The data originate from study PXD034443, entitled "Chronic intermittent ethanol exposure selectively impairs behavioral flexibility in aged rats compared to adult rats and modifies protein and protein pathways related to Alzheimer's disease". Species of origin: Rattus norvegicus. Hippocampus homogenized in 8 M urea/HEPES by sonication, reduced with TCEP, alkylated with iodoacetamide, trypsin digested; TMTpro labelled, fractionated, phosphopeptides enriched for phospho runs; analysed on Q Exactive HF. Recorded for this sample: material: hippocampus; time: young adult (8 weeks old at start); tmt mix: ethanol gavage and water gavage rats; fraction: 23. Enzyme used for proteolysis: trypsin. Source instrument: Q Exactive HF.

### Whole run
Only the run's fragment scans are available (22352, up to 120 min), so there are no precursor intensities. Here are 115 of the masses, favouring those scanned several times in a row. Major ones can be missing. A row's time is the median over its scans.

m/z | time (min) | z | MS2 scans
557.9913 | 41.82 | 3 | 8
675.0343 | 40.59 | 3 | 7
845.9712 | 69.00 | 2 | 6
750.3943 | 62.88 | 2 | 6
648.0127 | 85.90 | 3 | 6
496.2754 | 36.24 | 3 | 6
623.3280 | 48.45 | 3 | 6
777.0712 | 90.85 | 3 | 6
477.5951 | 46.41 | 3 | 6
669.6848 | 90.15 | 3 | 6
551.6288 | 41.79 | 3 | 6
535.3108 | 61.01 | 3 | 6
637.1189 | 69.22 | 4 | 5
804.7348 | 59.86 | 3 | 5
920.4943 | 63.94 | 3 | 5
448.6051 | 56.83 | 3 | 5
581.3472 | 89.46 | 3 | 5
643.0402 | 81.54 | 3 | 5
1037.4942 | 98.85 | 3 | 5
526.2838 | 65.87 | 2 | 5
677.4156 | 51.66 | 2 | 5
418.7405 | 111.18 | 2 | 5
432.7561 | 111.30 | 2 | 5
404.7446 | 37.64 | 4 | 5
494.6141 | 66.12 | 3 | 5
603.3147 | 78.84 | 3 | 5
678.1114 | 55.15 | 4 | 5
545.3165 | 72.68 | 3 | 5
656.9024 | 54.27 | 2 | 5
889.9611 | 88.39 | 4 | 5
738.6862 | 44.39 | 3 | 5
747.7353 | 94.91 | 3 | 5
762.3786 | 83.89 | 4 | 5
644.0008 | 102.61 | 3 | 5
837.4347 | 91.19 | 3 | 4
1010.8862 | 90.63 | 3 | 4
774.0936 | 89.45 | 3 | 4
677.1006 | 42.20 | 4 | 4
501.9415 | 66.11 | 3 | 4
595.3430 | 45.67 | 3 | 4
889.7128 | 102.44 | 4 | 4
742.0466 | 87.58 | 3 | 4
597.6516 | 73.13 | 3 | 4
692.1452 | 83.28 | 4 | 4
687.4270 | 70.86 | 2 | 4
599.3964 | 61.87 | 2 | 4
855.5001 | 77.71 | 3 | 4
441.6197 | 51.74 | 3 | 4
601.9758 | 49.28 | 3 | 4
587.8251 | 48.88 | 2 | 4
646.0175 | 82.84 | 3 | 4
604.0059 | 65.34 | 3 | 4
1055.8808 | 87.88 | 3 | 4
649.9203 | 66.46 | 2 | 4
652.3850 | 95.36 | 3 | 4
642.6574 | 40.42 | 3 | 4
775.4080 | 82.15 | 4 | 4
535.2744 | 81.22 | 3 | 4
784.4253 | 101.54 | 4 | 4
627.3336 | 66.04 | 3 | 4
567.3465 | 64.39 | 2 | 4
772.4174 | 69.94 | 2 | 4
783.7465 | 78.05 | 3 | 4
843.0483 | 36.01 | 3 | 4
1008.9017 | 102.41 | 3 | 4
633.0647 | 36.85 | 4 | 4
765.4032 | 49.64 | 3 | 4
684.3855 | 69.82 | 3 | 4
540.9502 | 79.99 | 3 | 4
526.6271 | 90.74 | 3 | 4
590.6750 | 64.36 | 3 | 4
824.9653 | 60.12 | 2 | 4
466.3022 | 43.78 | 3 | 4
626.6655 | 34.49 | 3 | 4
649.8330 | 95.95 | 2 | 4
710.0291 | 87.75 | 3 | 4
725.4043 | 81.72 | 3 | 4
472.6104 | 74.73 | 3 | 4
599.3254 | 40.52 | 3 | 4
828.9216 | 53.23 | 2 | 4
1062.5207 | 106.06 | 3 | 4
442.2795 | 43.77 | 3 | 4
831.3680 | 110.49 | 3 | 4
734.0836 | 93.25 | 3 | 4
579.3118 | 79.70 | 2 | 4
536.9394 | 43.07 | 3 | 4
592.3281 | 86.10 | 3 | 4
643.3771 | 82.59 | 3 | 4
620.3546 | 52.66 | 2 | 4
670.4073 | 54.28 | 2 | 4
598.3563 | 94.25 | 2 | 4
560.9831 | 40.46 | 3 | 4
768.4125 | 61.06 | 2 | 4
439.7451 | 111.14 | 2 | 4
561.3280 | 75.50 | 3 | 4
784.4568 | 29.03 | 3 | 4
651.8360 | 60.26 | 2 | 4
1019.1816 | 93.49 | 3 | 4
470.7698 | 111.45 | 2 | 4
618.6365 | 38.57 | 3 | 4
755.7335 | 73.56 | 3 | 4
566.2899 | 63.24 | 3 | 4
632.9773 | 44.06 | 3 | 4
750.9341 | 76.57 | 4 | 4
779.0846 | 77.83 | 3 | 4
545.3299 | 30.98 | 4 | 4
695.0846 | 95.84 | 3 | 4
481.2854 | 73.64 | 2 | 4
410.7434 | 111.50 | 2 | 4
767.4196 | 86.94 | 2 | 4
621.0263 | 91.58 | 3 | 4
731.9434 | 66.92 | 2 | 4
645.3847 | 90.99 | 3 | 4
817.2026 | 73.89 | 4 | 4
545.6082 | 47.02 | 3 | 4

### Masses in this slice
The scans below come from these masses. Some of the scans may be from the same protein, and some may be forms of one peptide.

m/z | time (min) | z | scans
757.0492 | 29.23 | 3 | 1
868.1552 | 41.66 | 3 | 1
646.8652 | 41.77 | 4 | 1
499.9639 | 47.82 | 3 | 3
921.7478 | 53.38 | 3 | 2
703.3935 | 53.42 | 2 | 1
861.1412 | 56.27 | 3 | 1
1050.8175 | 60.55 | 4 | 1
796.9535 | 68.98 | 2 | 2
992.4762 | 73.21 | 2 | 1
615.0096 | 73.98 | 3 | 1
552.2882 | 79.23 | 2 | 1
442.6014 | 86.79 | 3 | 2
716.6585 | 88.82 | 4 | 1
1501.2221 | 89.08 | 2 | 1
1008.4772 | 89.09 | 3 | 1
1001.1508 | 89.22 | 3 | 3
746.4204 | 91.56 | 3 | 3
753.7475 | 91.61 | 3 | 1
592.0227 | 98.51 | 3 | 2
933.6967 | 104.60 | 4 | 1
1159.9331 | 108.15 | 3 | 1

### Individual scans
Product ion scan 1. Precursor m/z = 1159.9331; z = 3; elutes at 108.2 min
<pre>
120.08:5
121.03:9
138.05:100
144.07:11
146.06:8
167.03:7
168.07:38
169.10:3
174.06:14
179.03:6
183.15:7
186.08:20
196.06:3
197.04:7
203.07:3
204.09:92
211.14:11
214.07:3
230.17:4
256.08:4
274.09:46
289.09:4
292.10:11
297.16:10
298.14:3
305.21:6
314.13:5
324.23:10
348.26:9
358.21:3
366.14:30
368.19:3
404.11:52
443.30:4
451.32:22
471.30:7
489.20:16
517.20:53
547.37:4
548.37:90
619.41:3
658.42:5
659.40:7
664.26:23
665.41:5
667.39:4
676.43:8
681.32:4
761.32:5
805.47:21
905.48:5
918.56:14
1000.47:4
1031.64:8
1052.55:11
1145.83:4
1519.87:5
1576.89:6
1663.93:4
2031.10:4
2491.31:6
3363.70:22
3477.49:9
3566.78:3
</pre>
Explained peaks: 451.32 (y1) | 548.37 (y2) | 676.43 (y3) | 805.47 (y4) | 918.56 (y5) | 1031.64 (y6) | 1519.87 (y10) | 1576.89 (y11) | 1663.93 (y12) | 2031.10 (y16) | 2491.31 (y20) | 174.06 (b1) | 289.09 (b2) | 404.11 (b3) | 517.20 (b4) | 664.26 (b5) | 761.32 (b6) | 658.42 (y3-H2O) | 659.40 (y3-NH3) | 146.06 (a1) | 489.20 (a4) | 297.16 (internal-PAQ) | 298.14 (internal-EPA) | 314.13 (internal-PSE) | 324.23 (internal-PLI) | 358.21 (internal-LFP) | 368.19 (internal-PAQA) | 471.30 (internal-LFPL) | 120.08 (imm. F) | 305.21 (intact tag)
Call: [Acetyl]-MDDLFPLIFPSEPAQASGPYVEIIEQPK[TMTpro], 99%

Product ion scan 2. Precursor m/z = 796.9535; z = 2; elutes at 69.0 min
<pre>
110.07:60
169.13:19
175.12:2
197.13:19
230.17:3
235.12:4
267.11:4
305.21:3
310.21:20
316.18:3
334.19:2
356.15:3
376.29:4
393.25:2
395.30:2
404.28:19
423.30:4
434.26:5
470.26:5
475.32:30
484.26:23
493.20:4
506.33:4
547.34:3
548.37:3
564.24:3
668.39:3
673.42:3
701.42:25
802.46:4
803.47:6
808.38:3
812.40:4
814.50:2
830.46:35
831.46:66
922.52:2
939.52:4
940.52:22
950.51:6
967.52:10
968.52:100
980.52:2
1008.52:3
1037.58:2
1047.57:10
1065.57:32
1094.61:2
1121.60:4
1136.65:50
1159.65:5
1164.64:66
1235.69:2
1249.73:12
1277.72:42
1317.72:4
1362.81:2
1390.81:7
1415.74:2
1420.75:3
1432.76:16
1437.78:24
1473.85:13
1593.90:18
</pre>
Explained peaks: no ion series assigned
Call: unassigned

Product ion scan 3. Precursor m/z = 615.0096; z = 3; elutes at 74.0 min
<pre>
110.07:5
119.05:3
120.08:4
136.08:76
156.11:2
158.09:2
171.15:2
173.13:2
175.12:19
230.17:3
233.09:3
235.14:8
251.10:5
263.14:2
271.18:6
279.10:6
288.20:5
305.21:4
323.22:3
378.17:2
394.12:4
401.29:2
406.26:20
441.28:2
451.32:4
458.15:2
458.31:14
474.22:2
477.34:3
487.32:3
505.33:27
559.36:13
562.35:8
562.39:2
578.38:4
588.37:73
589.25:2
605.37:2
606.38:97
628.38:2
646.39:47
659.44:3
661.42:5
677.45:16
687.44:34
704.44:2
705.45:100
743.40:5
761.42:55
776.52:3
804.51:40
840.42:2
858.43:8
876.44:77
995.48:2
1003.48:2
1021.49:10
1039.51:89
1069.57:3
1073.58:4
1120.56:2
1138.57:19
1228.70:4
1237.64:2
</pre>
Explained peaks: 175.12 (y1) | 288.20 (y2) | 401.29 (y3) | 458.31 (y4) | 559.36 (y5) | 646.39 (y6) | 761.42 (y7) | 876.44 (y8) | 1039.51 (y9) | 1138.57 (y10) | 1237.64 (y11) | 406.26 (b1) | 505.33 (b2) | 606.38 (b3) | 705.45 (b4) | 804.51 (b5) | 158.09 (y1-NH3) | 271.18 (y2-NH3) | 441.28 (y4-NH3) | 628.38 (y6-H2O) | 743.40 (y7-H2O) | 858.43 (y8-H2O) | 1021.49 (y9-H2O) | 1120.56 (y10-H2O) | 487.32 (b2-H2O) | 588.37 (b3-H2O) | 687.44 (b4-H2O) | 477.34 (a2) | 578.38 (a3) | 677.45 (a4) | 776.52 (a5) | 235.14 (internal-VY-CO) | 251.10 (internal-YD-CO) | 263.14 (internal-VY) | 279.10 (internal-YD) | 378.17 (internal-VYD) | 394.12 (internal-YDD) | 136.08 (imm. Y) | 305.21 (intact tag)
Call: [TMTpro]-TVTVVYDDSTGLIR, 99%

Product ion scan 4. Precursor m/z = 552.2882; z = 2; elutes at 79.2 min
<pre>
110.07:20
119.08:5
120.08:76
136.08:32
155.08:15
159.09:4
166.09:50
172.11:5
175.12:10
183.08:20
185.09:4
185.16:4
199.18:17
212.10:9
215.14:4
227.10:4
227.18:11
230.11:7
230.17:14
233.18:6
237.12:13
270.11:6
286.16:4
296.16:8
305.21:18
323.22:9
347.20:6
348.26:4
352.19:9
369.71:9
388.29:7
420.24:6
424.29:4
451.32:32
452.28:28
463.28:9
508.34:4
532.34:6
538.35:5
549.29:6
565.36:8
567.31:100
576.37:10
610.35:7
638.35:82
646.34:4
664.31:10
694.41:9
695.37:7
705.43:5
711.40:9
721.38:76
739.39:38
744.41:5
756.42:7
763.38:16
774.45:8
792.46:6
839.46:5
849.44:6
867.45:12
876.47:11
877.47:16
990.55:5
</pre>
Explained peaks: 166.09 (y1) | 237.12 (y2) | 452.28 (b1) | 567.31 (b2) | 638.35 (b3) | 739.39 (b4) | 867.45 (b5) | 721.38 (b4-H2O) | 849.44 (b5-H2O) | 424.29 (a1) | 610.35 (a3) | 711.40 (a4) | 839.46 (a5) | 212.10 (internal-TQ-H2O) | 230.11 (internal-TQ) | 120.08 (imm. F) | 305.21 (intact tag)
Call: [TMTpro]-FDATQAF, 98%

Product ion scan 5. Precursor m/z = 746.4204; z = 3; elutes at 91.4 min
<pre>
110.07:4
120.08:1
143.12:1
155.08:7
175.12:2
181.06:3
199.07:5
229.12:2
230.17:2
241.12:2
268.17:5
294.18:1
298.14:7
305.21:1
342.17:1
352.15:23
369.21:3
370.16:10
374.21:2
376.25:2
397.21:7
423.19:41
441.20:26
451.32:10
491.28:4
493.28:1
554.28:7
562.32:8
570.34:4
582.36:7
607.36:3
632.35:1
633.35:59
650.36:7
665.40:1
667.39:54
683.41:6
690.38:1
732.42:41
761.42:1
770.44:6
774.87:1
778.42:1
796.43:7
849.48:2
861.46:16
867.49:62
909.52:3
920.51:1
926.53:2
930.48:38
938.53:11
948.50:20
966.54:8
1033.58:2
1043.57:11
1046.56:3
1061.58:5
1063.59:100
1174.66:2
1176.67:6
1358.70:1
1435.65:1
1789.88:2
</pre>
Explained peaks: 175.12 (y1) | 374.21 (y3) | 570.34 (y5) | 667.39 (y6) | 796.43 (y7) | 909.52 (y8) | 966.54 (y9) | 1063.59 (y10) | 1176.67 (y11) | 376.25 (b1) | 491.28 (b2) | 562.32 (b3) | 633.35 (b4) | 732.42 (b5) | 861.46 (b6) | 948.50 (b7) | 1061.58 (b8) | 1174.66 (b9) | 650.36 (y6-NH3) | 778.42 (y7-H2O) | 1046.56 (y10-NH3) | 930.48 (b7-H2O) | 1043.57 (b8-H2O) | 920.51 (a7) | 1033.58 (a8) | 155.08 (internal-PG) | 229.12 (internal-VE) | 268.17 (internal-IPG) | 294.18 (internal-PPV) | 397.21 (internal-PGLE) | 493.28 (internal-PPVAQ) | 305.21 (intact tag)
Call: [TMTpro]-ADAAVESLIPGLEPPVAQR, 99%

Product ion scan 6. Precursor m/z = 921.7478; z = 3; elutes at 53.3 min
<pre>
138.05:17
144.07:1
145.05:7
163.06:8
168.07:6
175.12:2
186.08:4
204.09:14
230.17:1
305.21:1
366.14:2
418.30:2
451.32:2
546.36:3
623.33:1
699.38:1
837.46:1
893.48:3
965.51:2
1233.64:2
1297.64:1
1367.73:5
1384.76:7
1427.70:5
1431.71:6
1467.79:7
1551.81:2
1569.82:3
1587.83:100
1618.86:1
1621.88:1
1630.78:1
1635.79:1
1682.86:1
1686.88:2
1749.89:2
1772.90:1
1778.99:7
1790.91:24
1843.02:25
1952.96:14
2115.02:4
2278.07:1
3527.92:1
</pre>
Explained peaks: no ion series assigned
Call: no peptide assigned

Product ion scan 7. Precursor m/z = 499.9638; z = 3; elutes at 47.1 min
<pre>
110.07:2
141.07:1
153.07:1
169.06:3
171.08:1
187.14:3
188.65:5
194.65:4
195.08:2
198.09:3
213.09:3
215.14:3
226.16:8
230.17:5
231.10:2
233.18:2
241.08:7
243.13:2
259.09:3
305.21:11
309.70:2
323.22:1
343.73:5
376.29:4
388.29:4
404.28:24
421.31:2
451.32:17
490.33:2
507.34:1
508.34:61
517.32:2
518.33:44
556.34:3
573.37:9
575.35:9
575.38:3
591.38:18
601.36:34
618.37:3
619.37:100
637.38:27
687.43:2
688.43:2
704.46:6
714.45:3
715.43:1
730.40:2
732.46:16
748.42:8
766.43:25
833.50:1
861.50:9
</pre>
Explained peaks: 451.32 (y1) | 226.16 (y1²⁺) | 508.34 (y2) | 637.38 (y3) | 766.43 (y4) | 404.28 (b1) | 518.33 (b2) | 619.37 (b3) | 732.46 (b4) | 861.50 (b5) | 748.42 (y4-H2O) | 601.36 (b3-H2O) | 714.45 (b4-H2O) | 715.43 (b4-NH3) | 376.29 (a1) | 490.33 (a2) | 591.38 (a3) | 704.46 (a4) | 833.50 (a5) | 187.14 (internal-TL-CO) | 215.14 (internal-TL) | 231.10 (internal-EE-CO) | 241.08 (internal-EE-H2O) | 243.13 (internal-LE) | 259.09 (internal-EE) | 305.21 (intact tag)
Call: [TMTpro]-VNTLEEGK[TMTpro], 99%

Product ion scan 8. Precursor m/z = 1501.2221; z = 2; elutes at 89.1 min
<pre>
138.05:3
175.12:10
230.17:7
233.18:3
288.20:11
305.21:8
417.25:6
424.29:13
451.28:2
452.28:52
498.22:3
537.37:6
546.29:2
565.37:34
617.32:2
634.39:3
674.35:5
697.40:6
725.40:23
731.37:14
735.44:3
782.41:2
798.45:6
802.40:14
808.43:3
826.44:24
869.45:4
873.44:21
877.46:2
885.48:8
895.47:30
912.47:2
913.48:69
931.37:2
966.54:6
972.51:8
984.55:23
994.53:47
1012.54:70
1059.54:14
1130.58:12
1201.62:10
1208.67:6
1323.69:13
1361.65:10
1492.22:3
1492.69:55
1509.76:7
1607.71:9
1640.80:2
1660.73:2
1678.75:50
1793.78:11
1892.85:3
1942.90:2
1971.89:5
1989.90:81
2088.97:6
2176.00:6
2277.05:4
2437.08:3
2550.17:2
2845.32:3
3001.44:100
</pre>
Explained peaks: 175.12 (y1) | 288.20 (y2) | 417.25 (y3) | 546.29 (y4) | 617.32 (y5) | 674.35 (y6) | 731.37 (y7) | 802.40 (y8) | 873.44 (y9) | 972.51 (y10) | 1059.54 (y11) | 1130.58 (y12) | 1201.62 (y13) | 1361.65 (y14) | 1492.69 (y15) | 1607.71 (y16) | 1678.75 (y17) | 1793.78 (y18) | 1892.85 (y19) | 1989.90 (y20) | 2088.97 (y21) | 2176.00 (y22) | 2277.05 (y23) | 2437.08 (y24) | 2550.17 (y25) | 452.28 (b1) | 565.37 (b2) | 725.40 (b3) | 826.44 (b4) | 913.48 (b5) | 1012.54 (b6) | 1208.67 (b8) | 1323.69 (b9) | 1509.76 (b11) | 1640.80 (b12) | 1942.90 (b15) | 1660.73 (y17-H2O) | 1971.89 (y20-H2O) | 808.43 (b4-H2O) | 895.47 (b5-H2O) | 994.53 (b6-H2O) | 424.29 (a1) | 537.37 (a2) | 697.40 (a3) | 798.45 (a4) | 885.48 (a5) | 984.55 (a6) | 1492.22 (parent-H2O²⁺) | 3001.44 (parent) | 498.22 (internal-PVDAD) | 305.21 (intact tag)
Call: [TMTpro]-FIC[Carbamidomethyl]TSVPVDADMC[Carbamidomethyl]AASVAAGGAEELR, 99%

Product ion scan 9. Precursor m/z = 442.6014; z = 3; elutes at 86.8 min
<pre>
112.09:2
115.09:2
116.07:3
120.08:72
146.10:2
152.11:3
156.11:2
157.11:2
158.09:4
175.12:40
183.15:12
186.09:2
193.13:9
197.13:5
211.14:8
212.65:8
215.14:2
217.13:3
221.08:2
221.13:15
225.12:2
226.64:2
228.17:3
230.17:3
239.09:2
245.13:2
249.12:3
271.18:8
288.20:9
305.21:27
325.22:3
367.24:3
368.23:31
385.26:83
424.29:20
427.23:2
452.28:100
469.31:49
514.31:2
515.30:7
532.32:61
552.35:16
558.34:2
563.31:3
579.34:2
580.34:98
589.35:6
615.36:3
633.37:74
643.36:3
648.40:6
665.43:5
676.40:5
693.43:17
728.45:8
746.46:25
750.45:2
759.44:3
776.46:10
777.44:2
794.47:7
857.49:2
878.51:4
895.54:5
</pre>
Explained peaks: 175.12 (y1) | 288.20 (y2) | 385.26 (y3) | 193.13 (y3²⁺) | 532.32 (y4) | 633.37 (y5) | 746.46 (y6) | 452.28 (b1) | 580.34 (b2) | 693.43 (b3) | 794.47 (b4) | 157.11 (y1-H2O) | 158.09 (y1-NH3) | 271.18 (y2-NH3) | 367.24 (y3-H2O) | 368.23 (y3-NH3) | 514.31 (y4-H2O) | 515.30 (y4-NH3) | 615.36 (y5-H2O) | 728.45 (y6-H2O) | 857.49 (y7-NH3) | 563.31 (b2-NH3) | 676.40 (b3-NH3) | 776.46 (b4-H2O) | 777.44 (b4-NH3) | 424.29 (a1) | 552.35 (a2) | 665.43 (a3) | 183.15 (internal-PL-CO) | 197.13 (internal-LT-H2O) | 211.14 (internal-PL) | 215.14 (internal-LT) | 217.13 (internal-FP-CO) | 221.13 (internal-TF-CO) | 245.13 (internal-FP) | 249.12 (internal-TF) | 112.09 (imm. R-NH3) | 120.08 (imm. F) | 305.21 (intact tag)
Call: [TMTpro]-FQLTFPLR, 99%

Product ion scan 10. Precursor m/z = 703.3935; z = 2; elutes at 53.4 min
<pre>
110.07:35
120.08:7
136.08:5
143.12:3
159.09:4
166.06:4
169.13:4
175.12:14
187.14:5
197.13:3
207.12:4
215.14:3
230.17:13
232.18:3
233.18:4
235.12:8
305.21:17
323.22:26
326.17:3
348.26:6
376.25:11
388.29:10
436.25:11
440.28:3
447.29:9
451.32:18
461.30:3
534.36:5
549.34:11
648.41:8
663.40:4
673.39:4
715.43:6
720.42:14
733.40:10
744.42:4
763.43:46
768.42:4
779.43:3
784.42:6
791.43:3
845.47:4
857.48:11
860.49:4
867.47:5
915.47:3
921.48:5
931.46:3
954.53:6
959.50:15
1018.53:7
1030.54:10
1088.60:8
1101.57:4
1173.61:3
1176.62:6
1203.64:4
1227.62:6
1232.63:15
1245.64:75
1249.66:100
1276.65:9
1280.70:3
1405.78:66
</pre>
Explained peaks: 175.12 (y1) | 733.40 (y6) | 959.50 (y8) | 1030.54 (y9) | 376.25 (b1) | 447.29 (b2) | 673.39 (b4) | 744.42 (b5) | 845.47 (b6) | 348.26 (a1) | 1405.78 (parent) | 305.21 (intact tag)
Call: [TMTpro]-AAPEATLC[Carbamidomethyl]LR, 90%

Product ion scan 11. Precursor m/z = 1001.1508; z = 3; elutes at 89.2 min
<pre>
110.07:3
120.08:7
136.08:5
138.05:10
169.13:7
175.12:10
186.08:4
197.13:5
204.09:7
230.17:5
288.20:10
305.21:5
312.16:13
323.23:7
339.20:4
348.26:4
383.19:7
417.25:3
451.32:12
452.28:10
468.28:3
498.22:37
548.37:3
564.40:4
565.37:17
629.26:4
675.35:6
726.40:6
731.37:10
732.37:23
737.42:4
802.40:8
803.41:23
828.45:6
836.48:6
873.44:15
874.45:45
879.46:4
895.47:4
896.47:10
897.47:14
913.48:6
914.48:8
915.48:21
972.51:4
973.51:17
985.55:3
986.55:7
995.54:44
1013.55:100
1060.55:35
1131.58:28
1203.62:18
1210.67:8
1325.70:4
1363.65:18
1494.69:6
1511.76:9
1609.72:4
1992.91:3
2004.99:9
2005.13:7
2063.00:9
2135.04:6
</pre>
Same neutral mass as scan 8, at another charge and at about the same time. The peaks in common include scan 8's b5, y1, y2, y3, y7, y8, y9 and y10.
Explained peaks: 175.12 (y1) | 288.20 (y2) | 417.25 (y3) | 731.37 (y7) | 802.40 (y8) | 873.44 (y9) | 972.51 (y10) | 452.28 (b1) | 565.37 (b2) | 913.48 (b5) | 895.47 (b5-H2O) | 120.08 (imm. F) | 305.21 (intact tag)
Call: [TMTpro]-FIC[Carbamidomethyl]TSVPVDADMC[Carbamidomethyl]AASVAAGGAEELR, 90%

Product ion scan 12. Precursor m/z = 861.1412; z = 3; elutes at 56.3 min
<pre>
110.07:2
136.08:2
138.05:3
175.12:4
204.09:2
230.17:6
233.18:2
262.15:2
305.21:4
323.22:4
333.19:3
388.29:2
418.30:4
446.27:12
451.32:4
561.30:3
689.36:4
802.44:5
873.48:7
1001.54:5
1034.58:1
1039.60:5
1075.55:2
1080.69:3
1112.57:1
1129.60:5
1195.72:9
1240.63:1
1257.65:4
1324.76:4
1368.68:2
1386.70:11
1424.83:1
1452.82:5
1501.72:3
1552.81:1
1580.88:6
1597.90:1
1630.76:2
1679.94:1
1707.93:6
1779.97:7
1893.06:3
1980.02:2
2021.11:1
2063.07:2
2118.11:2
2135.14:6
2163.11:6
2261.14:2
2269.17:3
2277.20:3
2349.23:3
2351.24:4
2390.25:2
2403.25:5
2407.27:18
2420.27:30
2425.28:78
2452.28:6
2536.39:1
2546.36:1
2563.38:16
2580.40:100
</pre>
Explained peaks: 175.12 (y1) | 262.15 (y2) | 333.19 (y3) | 446.27 (y4) | 561.30 (y5) | 689.36 (y6) | 802.44 (y7) | 873.48 (y8) | 1001.54 (y9) | 1129.60 (y10) | 1257.65 (y11) | 1386.70 (y12) | 1501.72 (y13) | 1630.76 (y14) | 2063.07 (y15) | 418.30 (b1) | 1080.69 (b4) | 1195.72 (b5) | 1324.76 (b6) | 1452.82 (b7) | 1580.88 (b8) | 1779.97 (b10) | 1893.06 (b11) | 2021.11 (b12) | 1112.57 (y10-NH3) | 1240.63 (y11-NH3) | 1368.68 (y12-H2O) | 1424.83 (a7) | 305.21 (intact tag)
Call: [TMTpro]-LTK[TMTpro]EDEQQQALQDIASR, 99%

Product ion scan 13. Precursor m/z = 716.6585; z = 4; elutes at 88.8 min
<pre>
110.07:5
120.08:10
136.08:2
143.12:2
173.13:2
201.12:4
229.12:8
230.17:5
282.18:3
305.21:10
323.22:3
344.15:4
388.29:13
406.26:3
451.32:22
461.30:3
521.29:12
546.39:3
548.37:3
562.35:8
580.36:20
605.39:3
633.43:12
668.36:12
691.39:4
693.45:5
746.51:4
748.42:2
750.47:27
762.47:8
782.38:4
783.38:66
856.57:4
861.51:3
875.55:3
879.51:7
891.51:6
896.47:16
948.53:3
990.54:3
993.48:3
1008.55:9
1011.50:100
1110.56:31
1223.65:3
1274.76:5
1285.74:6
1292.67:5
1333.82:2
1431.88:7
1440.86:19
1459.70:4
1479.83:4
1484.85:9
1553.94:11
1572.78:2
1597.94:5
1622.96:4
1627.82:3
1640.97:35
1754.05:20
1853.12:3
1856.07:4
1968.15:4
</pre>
Explained peaks: 451.32 (y1) | 580.36 (y2) | 693.45 (y3) | 750.47 (y4) | 879.51 (y5) | 1008.55 (y6) | 1440.86 (y7) | 1553.94 (y8) | 1640.97 (y9) | 1754.05 (y10) | 1853.12 (y11) | 1968.15 (y12) | 406.26 (b1) | 521.29 (b2) | 668.36 (b3) | 783.38 (b4) | 896.47 (b5) | 1011.50 (b6) | 1110.56 (b7) | 1223.65 (b8) | 1856.07 (b11) | 562.35 (y2-H2O) | 861.51 (y5-H2O) | 990.54 (y6-H2O) | 1622.96 (y9-H2O) | 993.48 (b6-H2O) | 1292.67 (b9-H2O) | 173.13 (internal-IS-CO) | 201.12 (internal-IS) | 229.12 (internal-DL) | 344.15 (internal-DLD) | 546.39 (internal-LK[TMTpro]) | 633.43 (internal-SLK[TMTpro]) | 691.39 (internal-K[TMTpro]EE) | 746.51 (internal-ISLK[TMTpro]) | 748.42 (internal-K[TMTpro]EEG) | 762.47 (internal-SLK[TMTpro]E) | 120.08 (imm. F) | 305.21 (intact tag)
Call: [TMTpro]-TDFDLDVISLK[TMTpro]EEGLEK[TMTpro], 99%

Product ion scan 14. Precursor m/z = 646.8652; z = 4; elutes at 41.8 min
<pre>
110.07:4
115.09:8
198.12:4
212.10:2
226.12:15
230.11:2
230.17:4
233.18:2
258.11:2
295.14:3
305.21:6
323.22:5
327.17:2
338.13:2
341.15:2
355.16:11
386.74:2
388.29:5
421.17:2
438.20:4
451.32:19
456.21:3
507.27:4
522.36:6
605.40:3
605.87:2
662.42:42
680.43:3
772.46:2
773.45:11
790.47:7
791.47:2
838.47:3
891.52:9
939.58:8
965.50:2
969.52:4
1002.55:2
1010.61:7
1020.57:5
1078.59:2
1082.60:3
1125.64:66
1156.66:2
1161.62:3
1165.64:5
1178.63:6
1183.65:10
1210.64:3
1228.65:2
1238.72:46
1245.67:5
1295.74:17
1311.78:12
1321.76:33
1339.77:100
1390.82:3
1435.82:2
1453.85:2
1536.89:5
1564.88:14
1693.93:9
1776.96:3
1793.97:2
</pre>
Explained peaks: 451.32 (y1) | 522.36 (y2) | 605.40 (y3) | 662.42 (y4) | 790.47 (y5) | 891.52 (y6) | 1020.57 (y7) | 1245.67 (y9) | 507.27 (b2) | 939.58 (b3) | 1010.61 (b4) | 1125.64 (b5) | 1238.72 (b6) | 1339.77 (b7) | 1564.88 (b9) | 1693.93 (b10) | 772.46 (y5-H2O) | 773.45 (y5-NH3) | 386.74 (y5-H2O²⁺) | 1002.55 (y7-H2O) | 1228.65 (y9-NH3) | 1321.76 (b7-H2O) | 1776.96 (b11-H2O) | 1311.78 (a7) | 1536.89 (a9) | 198.12 (internal-PQ-CO) | 212.10 (internal-GT[Dehydrated]A) | 226.12 (internal-PQ) | 230.11 (internal-TQ) | 258.11 (internal-QE) | 327.17 (internal-TPQ) | 355.16 (internal-PQE) | 456.21 (internal-TPQE) | 305.21 (intact tag)
Call: [TMTpro]-SDK[TMTpro]ADLTPQETQGT[Dehydrated]AK[TMTpro], 90%

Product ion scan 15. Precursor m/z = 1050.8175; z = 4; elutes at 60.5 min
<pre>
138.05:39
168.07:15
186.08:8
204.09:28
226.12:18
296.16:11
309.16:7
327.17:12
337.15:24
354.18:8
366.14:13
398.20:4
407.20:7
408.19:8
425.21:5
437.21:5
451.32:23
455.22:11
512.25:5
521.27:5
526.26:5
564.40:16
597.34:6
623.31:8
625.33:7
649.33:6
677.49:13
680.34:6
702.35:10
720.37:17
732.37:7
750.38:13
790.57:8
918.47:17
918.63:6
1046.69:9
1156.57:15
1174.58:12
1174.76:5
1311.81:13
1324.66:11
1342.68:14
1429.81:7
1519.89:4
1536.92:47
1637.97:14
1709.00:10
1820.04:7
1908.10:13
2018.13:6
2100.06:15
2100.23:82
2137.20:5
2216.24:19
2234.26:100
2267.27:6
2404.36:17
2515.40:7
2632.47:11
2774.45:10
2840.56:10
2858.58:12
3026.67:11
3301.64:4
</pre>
Explained peaks: 451.32 (y1) | 564.40 (y2) | 677.49 (y3) | 790.57 (y4) | 918.63 (y5) | 1046.69 (y6) | 1311.81 (y8) | 1536.92 (y10) | 1637.97 (y11) | 1709.00 (y12) | 1908.10 (y14) | 2137.20 (y16) | 2234.26 (y17) | 2404.36 (y19) | 2858.58 (y23) | 3026.67 (y25) | 226.12 (b2) | 354.18 (b3) | 425.21 (b4) | 720.37 (b7) | 1174.58 (b11) | 1342.68 (b13) | 1519.89 (y10-NH3) | 1820.04 (y13-NH3) | 2018.13 (y15-H2O) | 2216.24 (y17-H2O) | 2515.40 (y20-NH3) | 2840.56 (y23-H2O) | 337.15 (b3-NH3) | 407.20 (b4-H2O) | 408.19 (b4-NH3) | 702.35 (b7-H2O) | 1156.57 (b11-H2O) | 1324.66 (b13-H2O) | 296.16 (internal-PPT) | 309.16 (internal-TPQ-H2O) | 327.17 (internal-TPQ) | 398.20 (internal-QTPA) | 455.22 (internal-TPQQ) | 512.25 (internal-PQTQG) | 521.27 (internal-PPTPQ) | 526.26 (internal-PTQAQ) | 623.31 (internal-PQQTPA) | 625.33 (internal-PQTQGL) | 649.33 (internal-PPTPQQ)
Call: QPQAPPTPQQTPAPQTQGLPTQAQATPQHQQQLLLK[TMTpro], 99%

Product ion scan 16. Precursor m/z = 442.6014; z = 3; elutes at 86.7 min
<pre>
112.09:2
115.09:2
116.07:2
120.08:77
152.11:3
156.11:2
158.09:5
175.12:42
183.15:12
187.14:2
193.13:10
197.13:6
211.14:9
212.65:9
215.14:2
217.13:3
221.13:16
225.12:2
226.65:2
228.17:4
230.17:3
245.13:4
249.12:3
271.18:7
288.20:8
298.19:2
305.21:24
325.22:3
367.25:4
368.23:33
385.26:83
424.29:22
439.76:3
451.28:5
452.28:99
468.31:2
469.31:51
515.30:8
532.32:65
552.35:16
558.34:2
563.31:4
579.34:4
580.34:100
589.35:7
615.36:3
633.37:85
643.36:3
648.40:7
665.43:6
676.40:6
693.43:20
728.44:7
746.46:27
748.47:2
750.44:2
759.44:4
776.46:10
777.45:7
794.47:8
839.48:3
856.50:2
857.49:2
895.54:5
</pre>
Same precursor as scan 9 and at about the same time. Recurring here: that scan's b4, y1, y2, y3, y3²⁺, y4, y5 and y6.
Explained peaks: 175.12 (y1) | 288.20 (y2) | 385.26 (y3) | 193.13 (y3²⁺) | 532.32 (y4) | 633.37 (y5) | 746.46 (y6) | 452.28 (b1) | 580.34 (b2) | 693.43 (b3) | 794.47 (b4) | 158.09 (y1-NH3) | 271.18 (y2-NH3) | 367.25 (y3-H2O) | 368.23 (y3-NH3) | 515.30 (y4-NH3) | 615.36 (y5-H2O) | 728.44 (y6-H2O) | 856.50 (y7-H2O) | 857.49 (y7-NH3) | 563.31 (b2-NH3) | 676.40 (b3-NH3) | 776.46 (b4-H2O) | 777.45 (b4-NH3) | 424.29 (a1) | 552.35 (a2) | 665.43 (a3) | 183.15 (internal-PL-CO) | 187.14 (internal-LT-CO) | 197.13 (internal-LT-H2O) | 211.14 (internal-PL) | 215.14 (internal-LT) | 217.13 (internal-FP-CO) | 221.13 (internal-TF-CO) | 245.13 (internal-FP) | 249.12 (internal-TF) | 112.09 (imm. R-NH3) | 120.08 (imm. F) | 305.21 (intact tag)
Call: [TMTpro]-FQLTFPLR, 99%

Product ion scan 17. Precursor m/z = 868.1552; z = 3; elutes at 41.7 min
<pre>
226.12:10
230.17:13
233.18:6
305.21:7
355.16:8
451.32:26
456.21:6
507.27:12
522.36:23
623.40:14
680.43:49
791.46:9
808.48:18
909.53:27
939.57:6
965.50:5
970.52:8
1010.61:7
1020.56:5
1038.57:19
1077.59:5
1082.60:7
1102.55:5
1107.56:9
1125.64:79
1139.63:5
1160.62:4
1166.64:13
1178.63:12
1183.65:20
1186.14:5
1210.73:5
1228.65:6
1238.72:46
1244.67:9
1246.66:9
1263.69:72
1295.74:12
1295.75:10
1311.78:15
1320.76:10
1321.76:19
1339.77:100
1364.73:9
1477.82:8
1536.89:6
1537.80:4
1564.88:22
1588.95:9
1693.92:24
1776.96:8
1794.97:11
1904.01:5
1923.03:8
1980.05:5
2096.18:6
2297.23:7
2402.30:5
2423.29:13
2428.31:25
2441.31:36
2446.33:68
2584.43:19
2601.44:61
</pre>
Relative to scan 14, this peptide measures about 18.01 Da heavier. Recurring here: scan 14's b4, b5, b6, b7, b9, b10, y1 and y2. Shifted by that mass: that scan's y3 to 623.40, y4 to 680.43, y5 to 808.48, y6 to 909.53, y7 to 1038.57.
Explained peaks: 451.32 (y1) | 522.36 (y2) | 623.40 (y3) | 680.43 (y4) | 808.48 (y5) | 909.53 (y6) | 1038.57 (y7) | 1166.64 (y8) | 1263.69 (y9) | 1364.73 (y10) | 1477.82 (y11) | 2096.18 (y14) | 507.27 (b2) | 939.57 (b3) | 1010.61 (b4) | 1125.64 (b5) | 1238.72 (b6) | 1339.77 (b7) | 1564.88 (b9) | 1693.92 (b10) | 1794.97 (b11) | 1923.03 (b12) | 1980.05 (b13) | 791.46 (y5-NH3) | 1020.56 (y7-H2O) | 1246.66 (y9-NH3) | 1321.76 (b7-H2O) | 1776.96 (b11-H2O) | 1210.73 (a6) | 1311.78 (a7) | 1536.89 (a9) | 226.12 (internal-PQ) | 355.16 (internal-PQE) | 456.21 (internal-TPQE) | 305.21 (intact tag)
Call: [TMTpro]-SDK[TMTpro]ADLTPQETQGTAK[TMTpro], 99%

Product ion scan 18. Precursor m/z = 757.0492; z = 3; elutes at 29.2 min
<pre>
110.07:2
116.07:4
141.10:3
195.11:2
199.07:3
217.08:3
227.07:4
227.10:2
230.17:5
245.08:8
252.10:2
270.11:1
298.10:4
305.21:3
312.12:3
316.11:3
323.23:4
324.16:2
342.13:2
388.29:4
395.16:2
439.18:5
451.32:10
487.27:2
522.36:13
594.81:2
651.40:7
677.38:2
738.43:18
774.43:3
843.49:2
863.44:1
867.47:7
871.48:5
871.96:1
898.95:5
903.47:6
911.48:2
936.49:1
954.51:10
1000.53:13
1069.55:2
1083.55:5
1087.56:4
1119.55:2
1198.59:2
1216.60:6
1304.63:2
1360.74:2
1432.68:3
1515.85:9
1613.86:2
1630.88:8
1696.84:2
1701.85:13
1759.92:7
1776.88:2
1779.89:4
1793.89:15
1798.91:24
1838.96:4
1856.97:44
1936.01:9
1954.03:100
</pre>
Explained peaks: 451.32 (y1) | 522.36 (y2) | 651.40 (y3) | 738.43 (y4) | 867.47 (y5) | 954.51 (y6) | 1083.55 (y7) | 1515.85 (y8) | 1630.88 (y9) | 1759.92 (y10) | 1856.97 (y11) | 1954.03 (y12) | 245.08 (b2) | 316.11 (b3) | 936.49 (y6-H2O) | 1613.86 (y9-NH3) | 871.96 (y10-NH3²⁺) | 1838.96 (y11-H2O) | 1936.01 (y12-H2O) | 227.07 (b2-H2O) | 298.10 (b3-H2O) | 395.16 (b4-H2O) | 217.08 (a2) | 195.11 (internal-PP) | 227.10 (internal-PE) | 324.16 (internal-PPE) | 342.13 (internal-PED) | 439.18 (internal-PPED) | 677.38 (internal-EDK[TMTpro]) | 774.43 (internal-PEDK[TMTpro]) | 871.48 (internal-PPEDK[TMTpro]) | 903.47 (internal-PEDK[TMTpro]E) | 1000.53 (internal-PPEDK[TMTpro]E) | 305.21 (intact tag)
Call: EDAPPEDK[TMTpro]ESESEAK[TMTpro], 99%

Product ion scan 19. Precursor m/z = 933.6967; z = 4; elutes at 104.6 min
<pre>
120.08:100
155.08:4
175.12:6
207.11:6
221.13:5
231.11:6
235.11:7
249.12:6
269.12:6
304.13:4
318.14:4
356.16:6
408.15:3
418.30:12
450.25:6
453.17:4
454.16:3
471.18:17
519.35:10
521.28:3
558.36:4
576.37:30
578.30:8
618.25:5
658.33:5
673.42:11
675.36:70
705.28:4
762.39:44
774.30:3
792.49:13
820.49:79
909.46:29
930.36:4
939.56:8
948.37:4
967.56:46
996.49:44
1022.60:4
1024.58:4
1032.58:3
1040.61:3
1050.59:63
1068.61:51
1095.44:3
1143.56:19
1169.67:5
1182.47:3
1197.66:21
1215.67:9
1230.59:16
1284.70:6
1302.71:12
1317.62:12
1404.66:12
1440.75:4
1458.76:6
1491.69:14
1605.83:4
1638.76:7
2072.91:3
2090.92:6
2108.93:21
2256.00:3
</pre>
Explained peaks: 175.12 (y1) | 450.25 (y4) | 521.28 (y5) | 578.30 (y6) | 675.36 (y7) | 762.39 (y8) | 909.46 (y9) | 996.49 (y10) | 1143.56 (y11) | 1230.59 (y12) | 1317.62 (y13) | 1404.66 (y14) | 1491.69 (y15) | 1638.76 (y16) | 2108.93 (y21) | 2256.00 (y22) | 418.30 (b1) | 519.35 (b2) | 576.37 (b3) | 673.42 (b4) | 820.49 (b5) | 967.56 (b6) | 1068.61 (b7) | 1215.67 (b8) | 1302.71 (b9) | 658.33 (y7-NH3) | 2090.92 (y21-H2O) | 558.36 (b3-H2O) | 1050.59 (b7-H2O) | 1197.66 (b8-H2O) | 1284.70 (b9-H2O) | 1458.76 (b11-H2O) | 1605.83 (b12-H2O) | 792.49 (a5) | 939.56 (a6) | 1040.61 (a7) | 155.08 (internal-GP) | 207.11 (internal-FS-CO) | 221.13 (internal-FT-CO) | 231.11 (internal-FT-H2O) | 235.11 (internal-FS) | 249.12 (internal-FT) | 269.12 (internal-PGN) | 356.16 (internal-PGNS) | 471.18 (internal-PGNSD) | 618.25 (internal-PGNSDF) | 120.08 (imm. F)
Call: [TMTpro]-LTGPFFTFSSSFPGNSDFSSSSFSFSPGAGAFR, 99%

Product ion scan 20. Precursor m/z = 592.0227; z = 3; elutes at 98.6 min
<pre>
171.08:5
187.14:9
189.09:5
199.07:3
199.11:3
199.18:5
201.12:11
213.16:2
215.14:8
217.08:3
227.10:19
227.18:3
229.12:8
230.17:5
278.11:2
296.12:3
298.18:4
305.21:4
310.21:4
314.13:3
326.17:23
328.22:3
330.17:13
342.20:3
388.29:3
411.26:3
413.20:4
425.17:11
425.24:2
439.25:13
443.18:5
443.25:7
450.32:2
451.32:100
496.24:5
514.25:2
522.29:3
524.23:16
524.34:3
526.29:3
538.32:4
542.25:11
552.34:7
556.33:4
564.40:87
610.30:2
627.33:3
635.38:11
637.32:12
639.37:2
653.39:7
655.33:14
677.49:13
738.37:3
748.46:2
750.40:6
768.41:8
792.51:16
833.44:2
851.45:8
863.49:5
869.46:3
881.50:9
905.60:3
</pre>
Explained peaks: no ion series assigned
Call: none found

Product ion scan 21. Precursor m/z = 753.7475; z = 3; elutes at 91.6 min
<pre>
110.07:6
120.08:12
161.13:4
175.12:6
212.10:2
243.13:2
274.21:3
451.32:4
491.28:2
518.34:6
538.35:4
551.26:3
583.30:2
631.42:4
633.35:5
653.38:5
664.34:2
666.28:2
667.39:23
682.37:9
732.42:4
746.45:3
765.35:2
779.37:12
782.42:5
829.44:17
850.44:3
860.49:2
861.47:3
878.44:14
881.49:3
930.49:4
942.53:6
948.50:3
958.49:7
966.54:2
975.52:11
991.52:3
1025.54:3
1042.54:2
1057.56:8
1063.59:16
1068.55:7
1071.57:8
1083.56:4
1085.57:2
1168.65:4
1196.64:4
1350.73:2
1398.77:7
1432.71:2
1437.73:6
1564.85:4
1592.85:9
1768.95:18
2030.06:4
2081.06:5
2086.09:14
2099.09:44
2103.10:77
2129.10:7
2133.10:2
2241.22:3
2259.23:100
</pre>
Explained peaks: no ion series assigned
Call: unassigned

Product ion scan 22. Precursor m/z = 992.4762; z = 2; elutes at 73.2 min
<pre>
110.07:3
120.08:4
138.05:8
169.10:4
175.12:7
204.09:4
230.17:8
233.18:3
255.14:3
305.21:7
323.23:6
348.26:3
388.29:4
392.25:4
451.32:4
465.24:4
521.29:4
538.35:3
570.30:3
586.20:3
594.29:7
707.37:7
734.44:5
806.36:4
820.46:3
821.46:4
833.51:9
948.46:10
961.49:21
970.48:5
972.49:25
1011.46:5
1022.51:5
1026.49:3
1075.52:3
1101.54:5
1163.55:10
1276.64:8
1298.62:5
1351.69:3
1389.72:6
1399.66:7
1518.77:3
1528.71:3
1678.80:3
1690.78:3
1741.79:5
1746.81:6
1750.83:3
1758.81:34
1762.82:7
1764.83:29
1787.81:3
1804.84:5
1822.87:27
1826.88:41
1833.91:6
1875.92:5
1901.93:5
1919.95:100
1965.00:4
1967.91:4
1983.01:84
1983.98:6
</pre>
Explained peaks: 175.12 (y1) | 570.30 (y4) | 972.49 (y8) | 1101.54 (y9) | 392.25 (b1) | 521.29 (b2) | 1298.62 (y12-CH4SO) | 1399.66 (y13-CH4SO) | 1528.71 (y14-CH4SO) | 948.46 (b7-CH4SO) | 120.08 (imm. F) | 305.21 (intact tag)
Call: [TMTpro]-SETGGM[Oxidation]EPGFTFTFR, 90%

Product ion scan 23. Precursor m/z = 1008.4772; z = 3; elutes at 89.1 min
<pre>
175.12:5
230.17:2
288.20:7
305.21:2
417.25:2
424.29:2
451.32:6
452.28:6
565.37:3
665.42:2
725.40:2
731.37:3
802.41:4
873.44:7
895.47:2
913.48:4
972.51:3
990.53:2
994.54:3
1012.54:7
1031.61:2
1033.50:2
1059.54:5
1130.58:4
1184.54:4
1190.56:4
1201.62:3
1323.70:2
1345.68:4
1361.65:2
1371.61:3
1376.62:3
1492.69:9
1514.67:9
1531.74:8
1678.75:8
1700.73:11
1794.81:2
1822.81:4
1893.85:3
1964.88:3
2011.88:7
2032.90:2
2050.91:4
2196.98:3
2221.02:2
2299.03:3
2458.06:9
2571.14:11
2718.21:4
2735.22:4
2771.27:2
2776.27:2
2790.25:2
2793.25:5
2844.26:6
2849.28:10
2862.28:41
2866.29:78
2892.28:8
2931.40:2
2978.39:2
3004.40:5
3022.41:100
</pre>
Compared with scan 11, the neutral mass is about 21.98 Da heavier. The peaks in common include scan 11's b5, y1, y2, y3, y7, y8, y9 and y10.
Explained peaks: 175.12 (y1) | 288.20 (y2) | 417.25 (y3) | 731.37 (y7) | 802.41 (y8) | 873.44 (y9) | 972.51 (y10) | 1059.54 (y11) | 1130.58 (y12) | 1201.62 (y13) | 1361.65 (y14) | 1492.69 (y15) | 1678.75 (y17) | 2011.88 (y20) | 2299.03 (y23) | 452.28 (b1) | 565.37 (b2) | 725.40 (b3) | 913.48 (b5) | 1012.54 (b6) | 1345.68 (b9) | 1531.74 (b11) | 1822.81 (b13) | 1893.85 (b14) | 1964.88 (b15) | 895.47 (b5-H2O) | 994.54 (b6-H2O) | 2718.21 (b24-H2O) | 424.29 (a1) | 1794.81 (a13) | 305.21 (intact tag)
Call: [TMTpro]-FIC[Carbamidomethyl]TSVPVDADMC[Carbamidomethyl]AASVAAGGAEELR + a sodium ion in place of a proton (+21.982 Da) (site open), 90%

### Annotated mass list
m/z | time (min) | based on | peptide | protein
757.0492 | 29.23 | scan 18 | EDAPPEDK[TMTpro]ESESEAK[TMTpro] | Cds2
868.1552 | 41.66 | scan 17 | [TMTpro]-SDK[TMTpro]ADLTPQETQGTAK[TMTpro] | Bcas1
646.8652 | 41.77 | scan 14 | [TMTpro]-SDK[TMTpro]ADLTPQETQGT[Dehydrated]AK[TMTpro] | Bcas1
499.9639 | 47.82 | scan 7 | [TMTpro]-VNTLEEGK[TMTpro] | Nptx1
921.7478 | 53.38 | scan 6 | unlabelled | -
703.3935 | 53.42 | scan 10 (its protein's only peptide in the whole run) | [TMTpro]-AAPEATLC[Carbamidomethyl]LR | Cnnm3 (rests on one peptide)
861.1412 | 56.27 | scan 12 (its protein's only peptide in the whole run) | [TMTpro]-LTK[TMTpro]EDEQQQALQDIASR | Lig3 (rests on one peptide)
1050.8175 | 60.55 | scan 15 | QPQAPPTPQQTPAPQTQGLPTQAQATPQHQQQLLLK[TMTpro] | Aak1
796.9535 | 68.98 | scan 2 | unlabelled | -
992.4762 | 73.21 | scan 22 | [TMTpro]-SETGGM[Oxidation]EPGFTFTFR | Dnajb2
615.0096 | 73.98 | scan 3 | [TMTpro]-TVTVVYDDSTGLIR | Grik2
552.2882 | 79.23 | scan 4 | [TMTpro]-FDATQAF | Nptx1 (or a close relative)
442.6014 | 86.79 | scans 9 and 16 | [TMTpro]-FQLTFPLR | Nptx1
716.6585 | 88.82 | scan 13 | [TMTpro]-TDFDLDVISLK[TMTpro]EEGLEK[TMTpro] | Grik2
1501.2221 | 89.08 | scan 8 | [TMTpro]-FIC[Carbamidomethyl]TSVPVDADMC[Carbamidomethyl]AASVAAGGAEELR | Nptx1
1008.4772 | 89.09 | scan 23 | [TMTpro]-FIC[Carbamidomethyl]TSVPVDADMC[Carbamidomethyl]AASVAAGGAEELR with a sodium ion in place of a proton (+21.982 Da) (unlocalised) | Nptx1
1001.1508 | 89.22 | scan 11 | [TMTpro]-FIC[Carbamidomethyl]TSVPVDADMC[Carbamidomethyl]AASVAAGGAEELR | Nptx1
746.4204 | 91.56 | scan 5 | [TMTpro]-ADAAVESLIPGLEPPVAQR | Aak1
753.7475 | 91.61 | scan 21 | unlabelled | -
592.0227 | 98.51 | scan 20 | unlabelled | -
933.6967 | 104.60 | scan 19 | [TMTpro]-LTGPFFTFSSSFPGNSDFSSSSFSFSPGAGAFR | Dnajb2
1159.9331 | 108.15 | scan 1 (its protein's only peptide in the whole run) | [Acetyl]-MDDLFPLIFPSEPAQASGPYVEIIEQPK[TMTpro] | Rela (rests on one peptide)

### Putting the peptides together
- Scans 3 and 13: 2 peptides of Glutamate receptor ionotropic, kainate 2 (Grik2, P42260). These scans cover residues 171-184 and 385-401 of its 908 residues.
- Scans 4, 7, 8, 9, 11, 16 and 23: 4 peptides of Neuronal pentraxin-1 (Nptx1, P47971). These scans cover residues 30-55, 181-188, 228-235 and 366-372 of its 432 residues. 1 of the peptides could also come from a close relative.
- Scans 5 and 15: 2 peptides of AP2-associated protein kinase 1 (Aak1, P0C1X8). These scans cover residues 434-469 and 826-844 of its 962 residues.
- Scans 19 and 22: 2 peptides of DnaJ heat shock protein family (Hsp40) member B2 (Dnajb2, A0A8I6A3U5). These scans cover residues 83-97 and 133-165 of its 324 residues.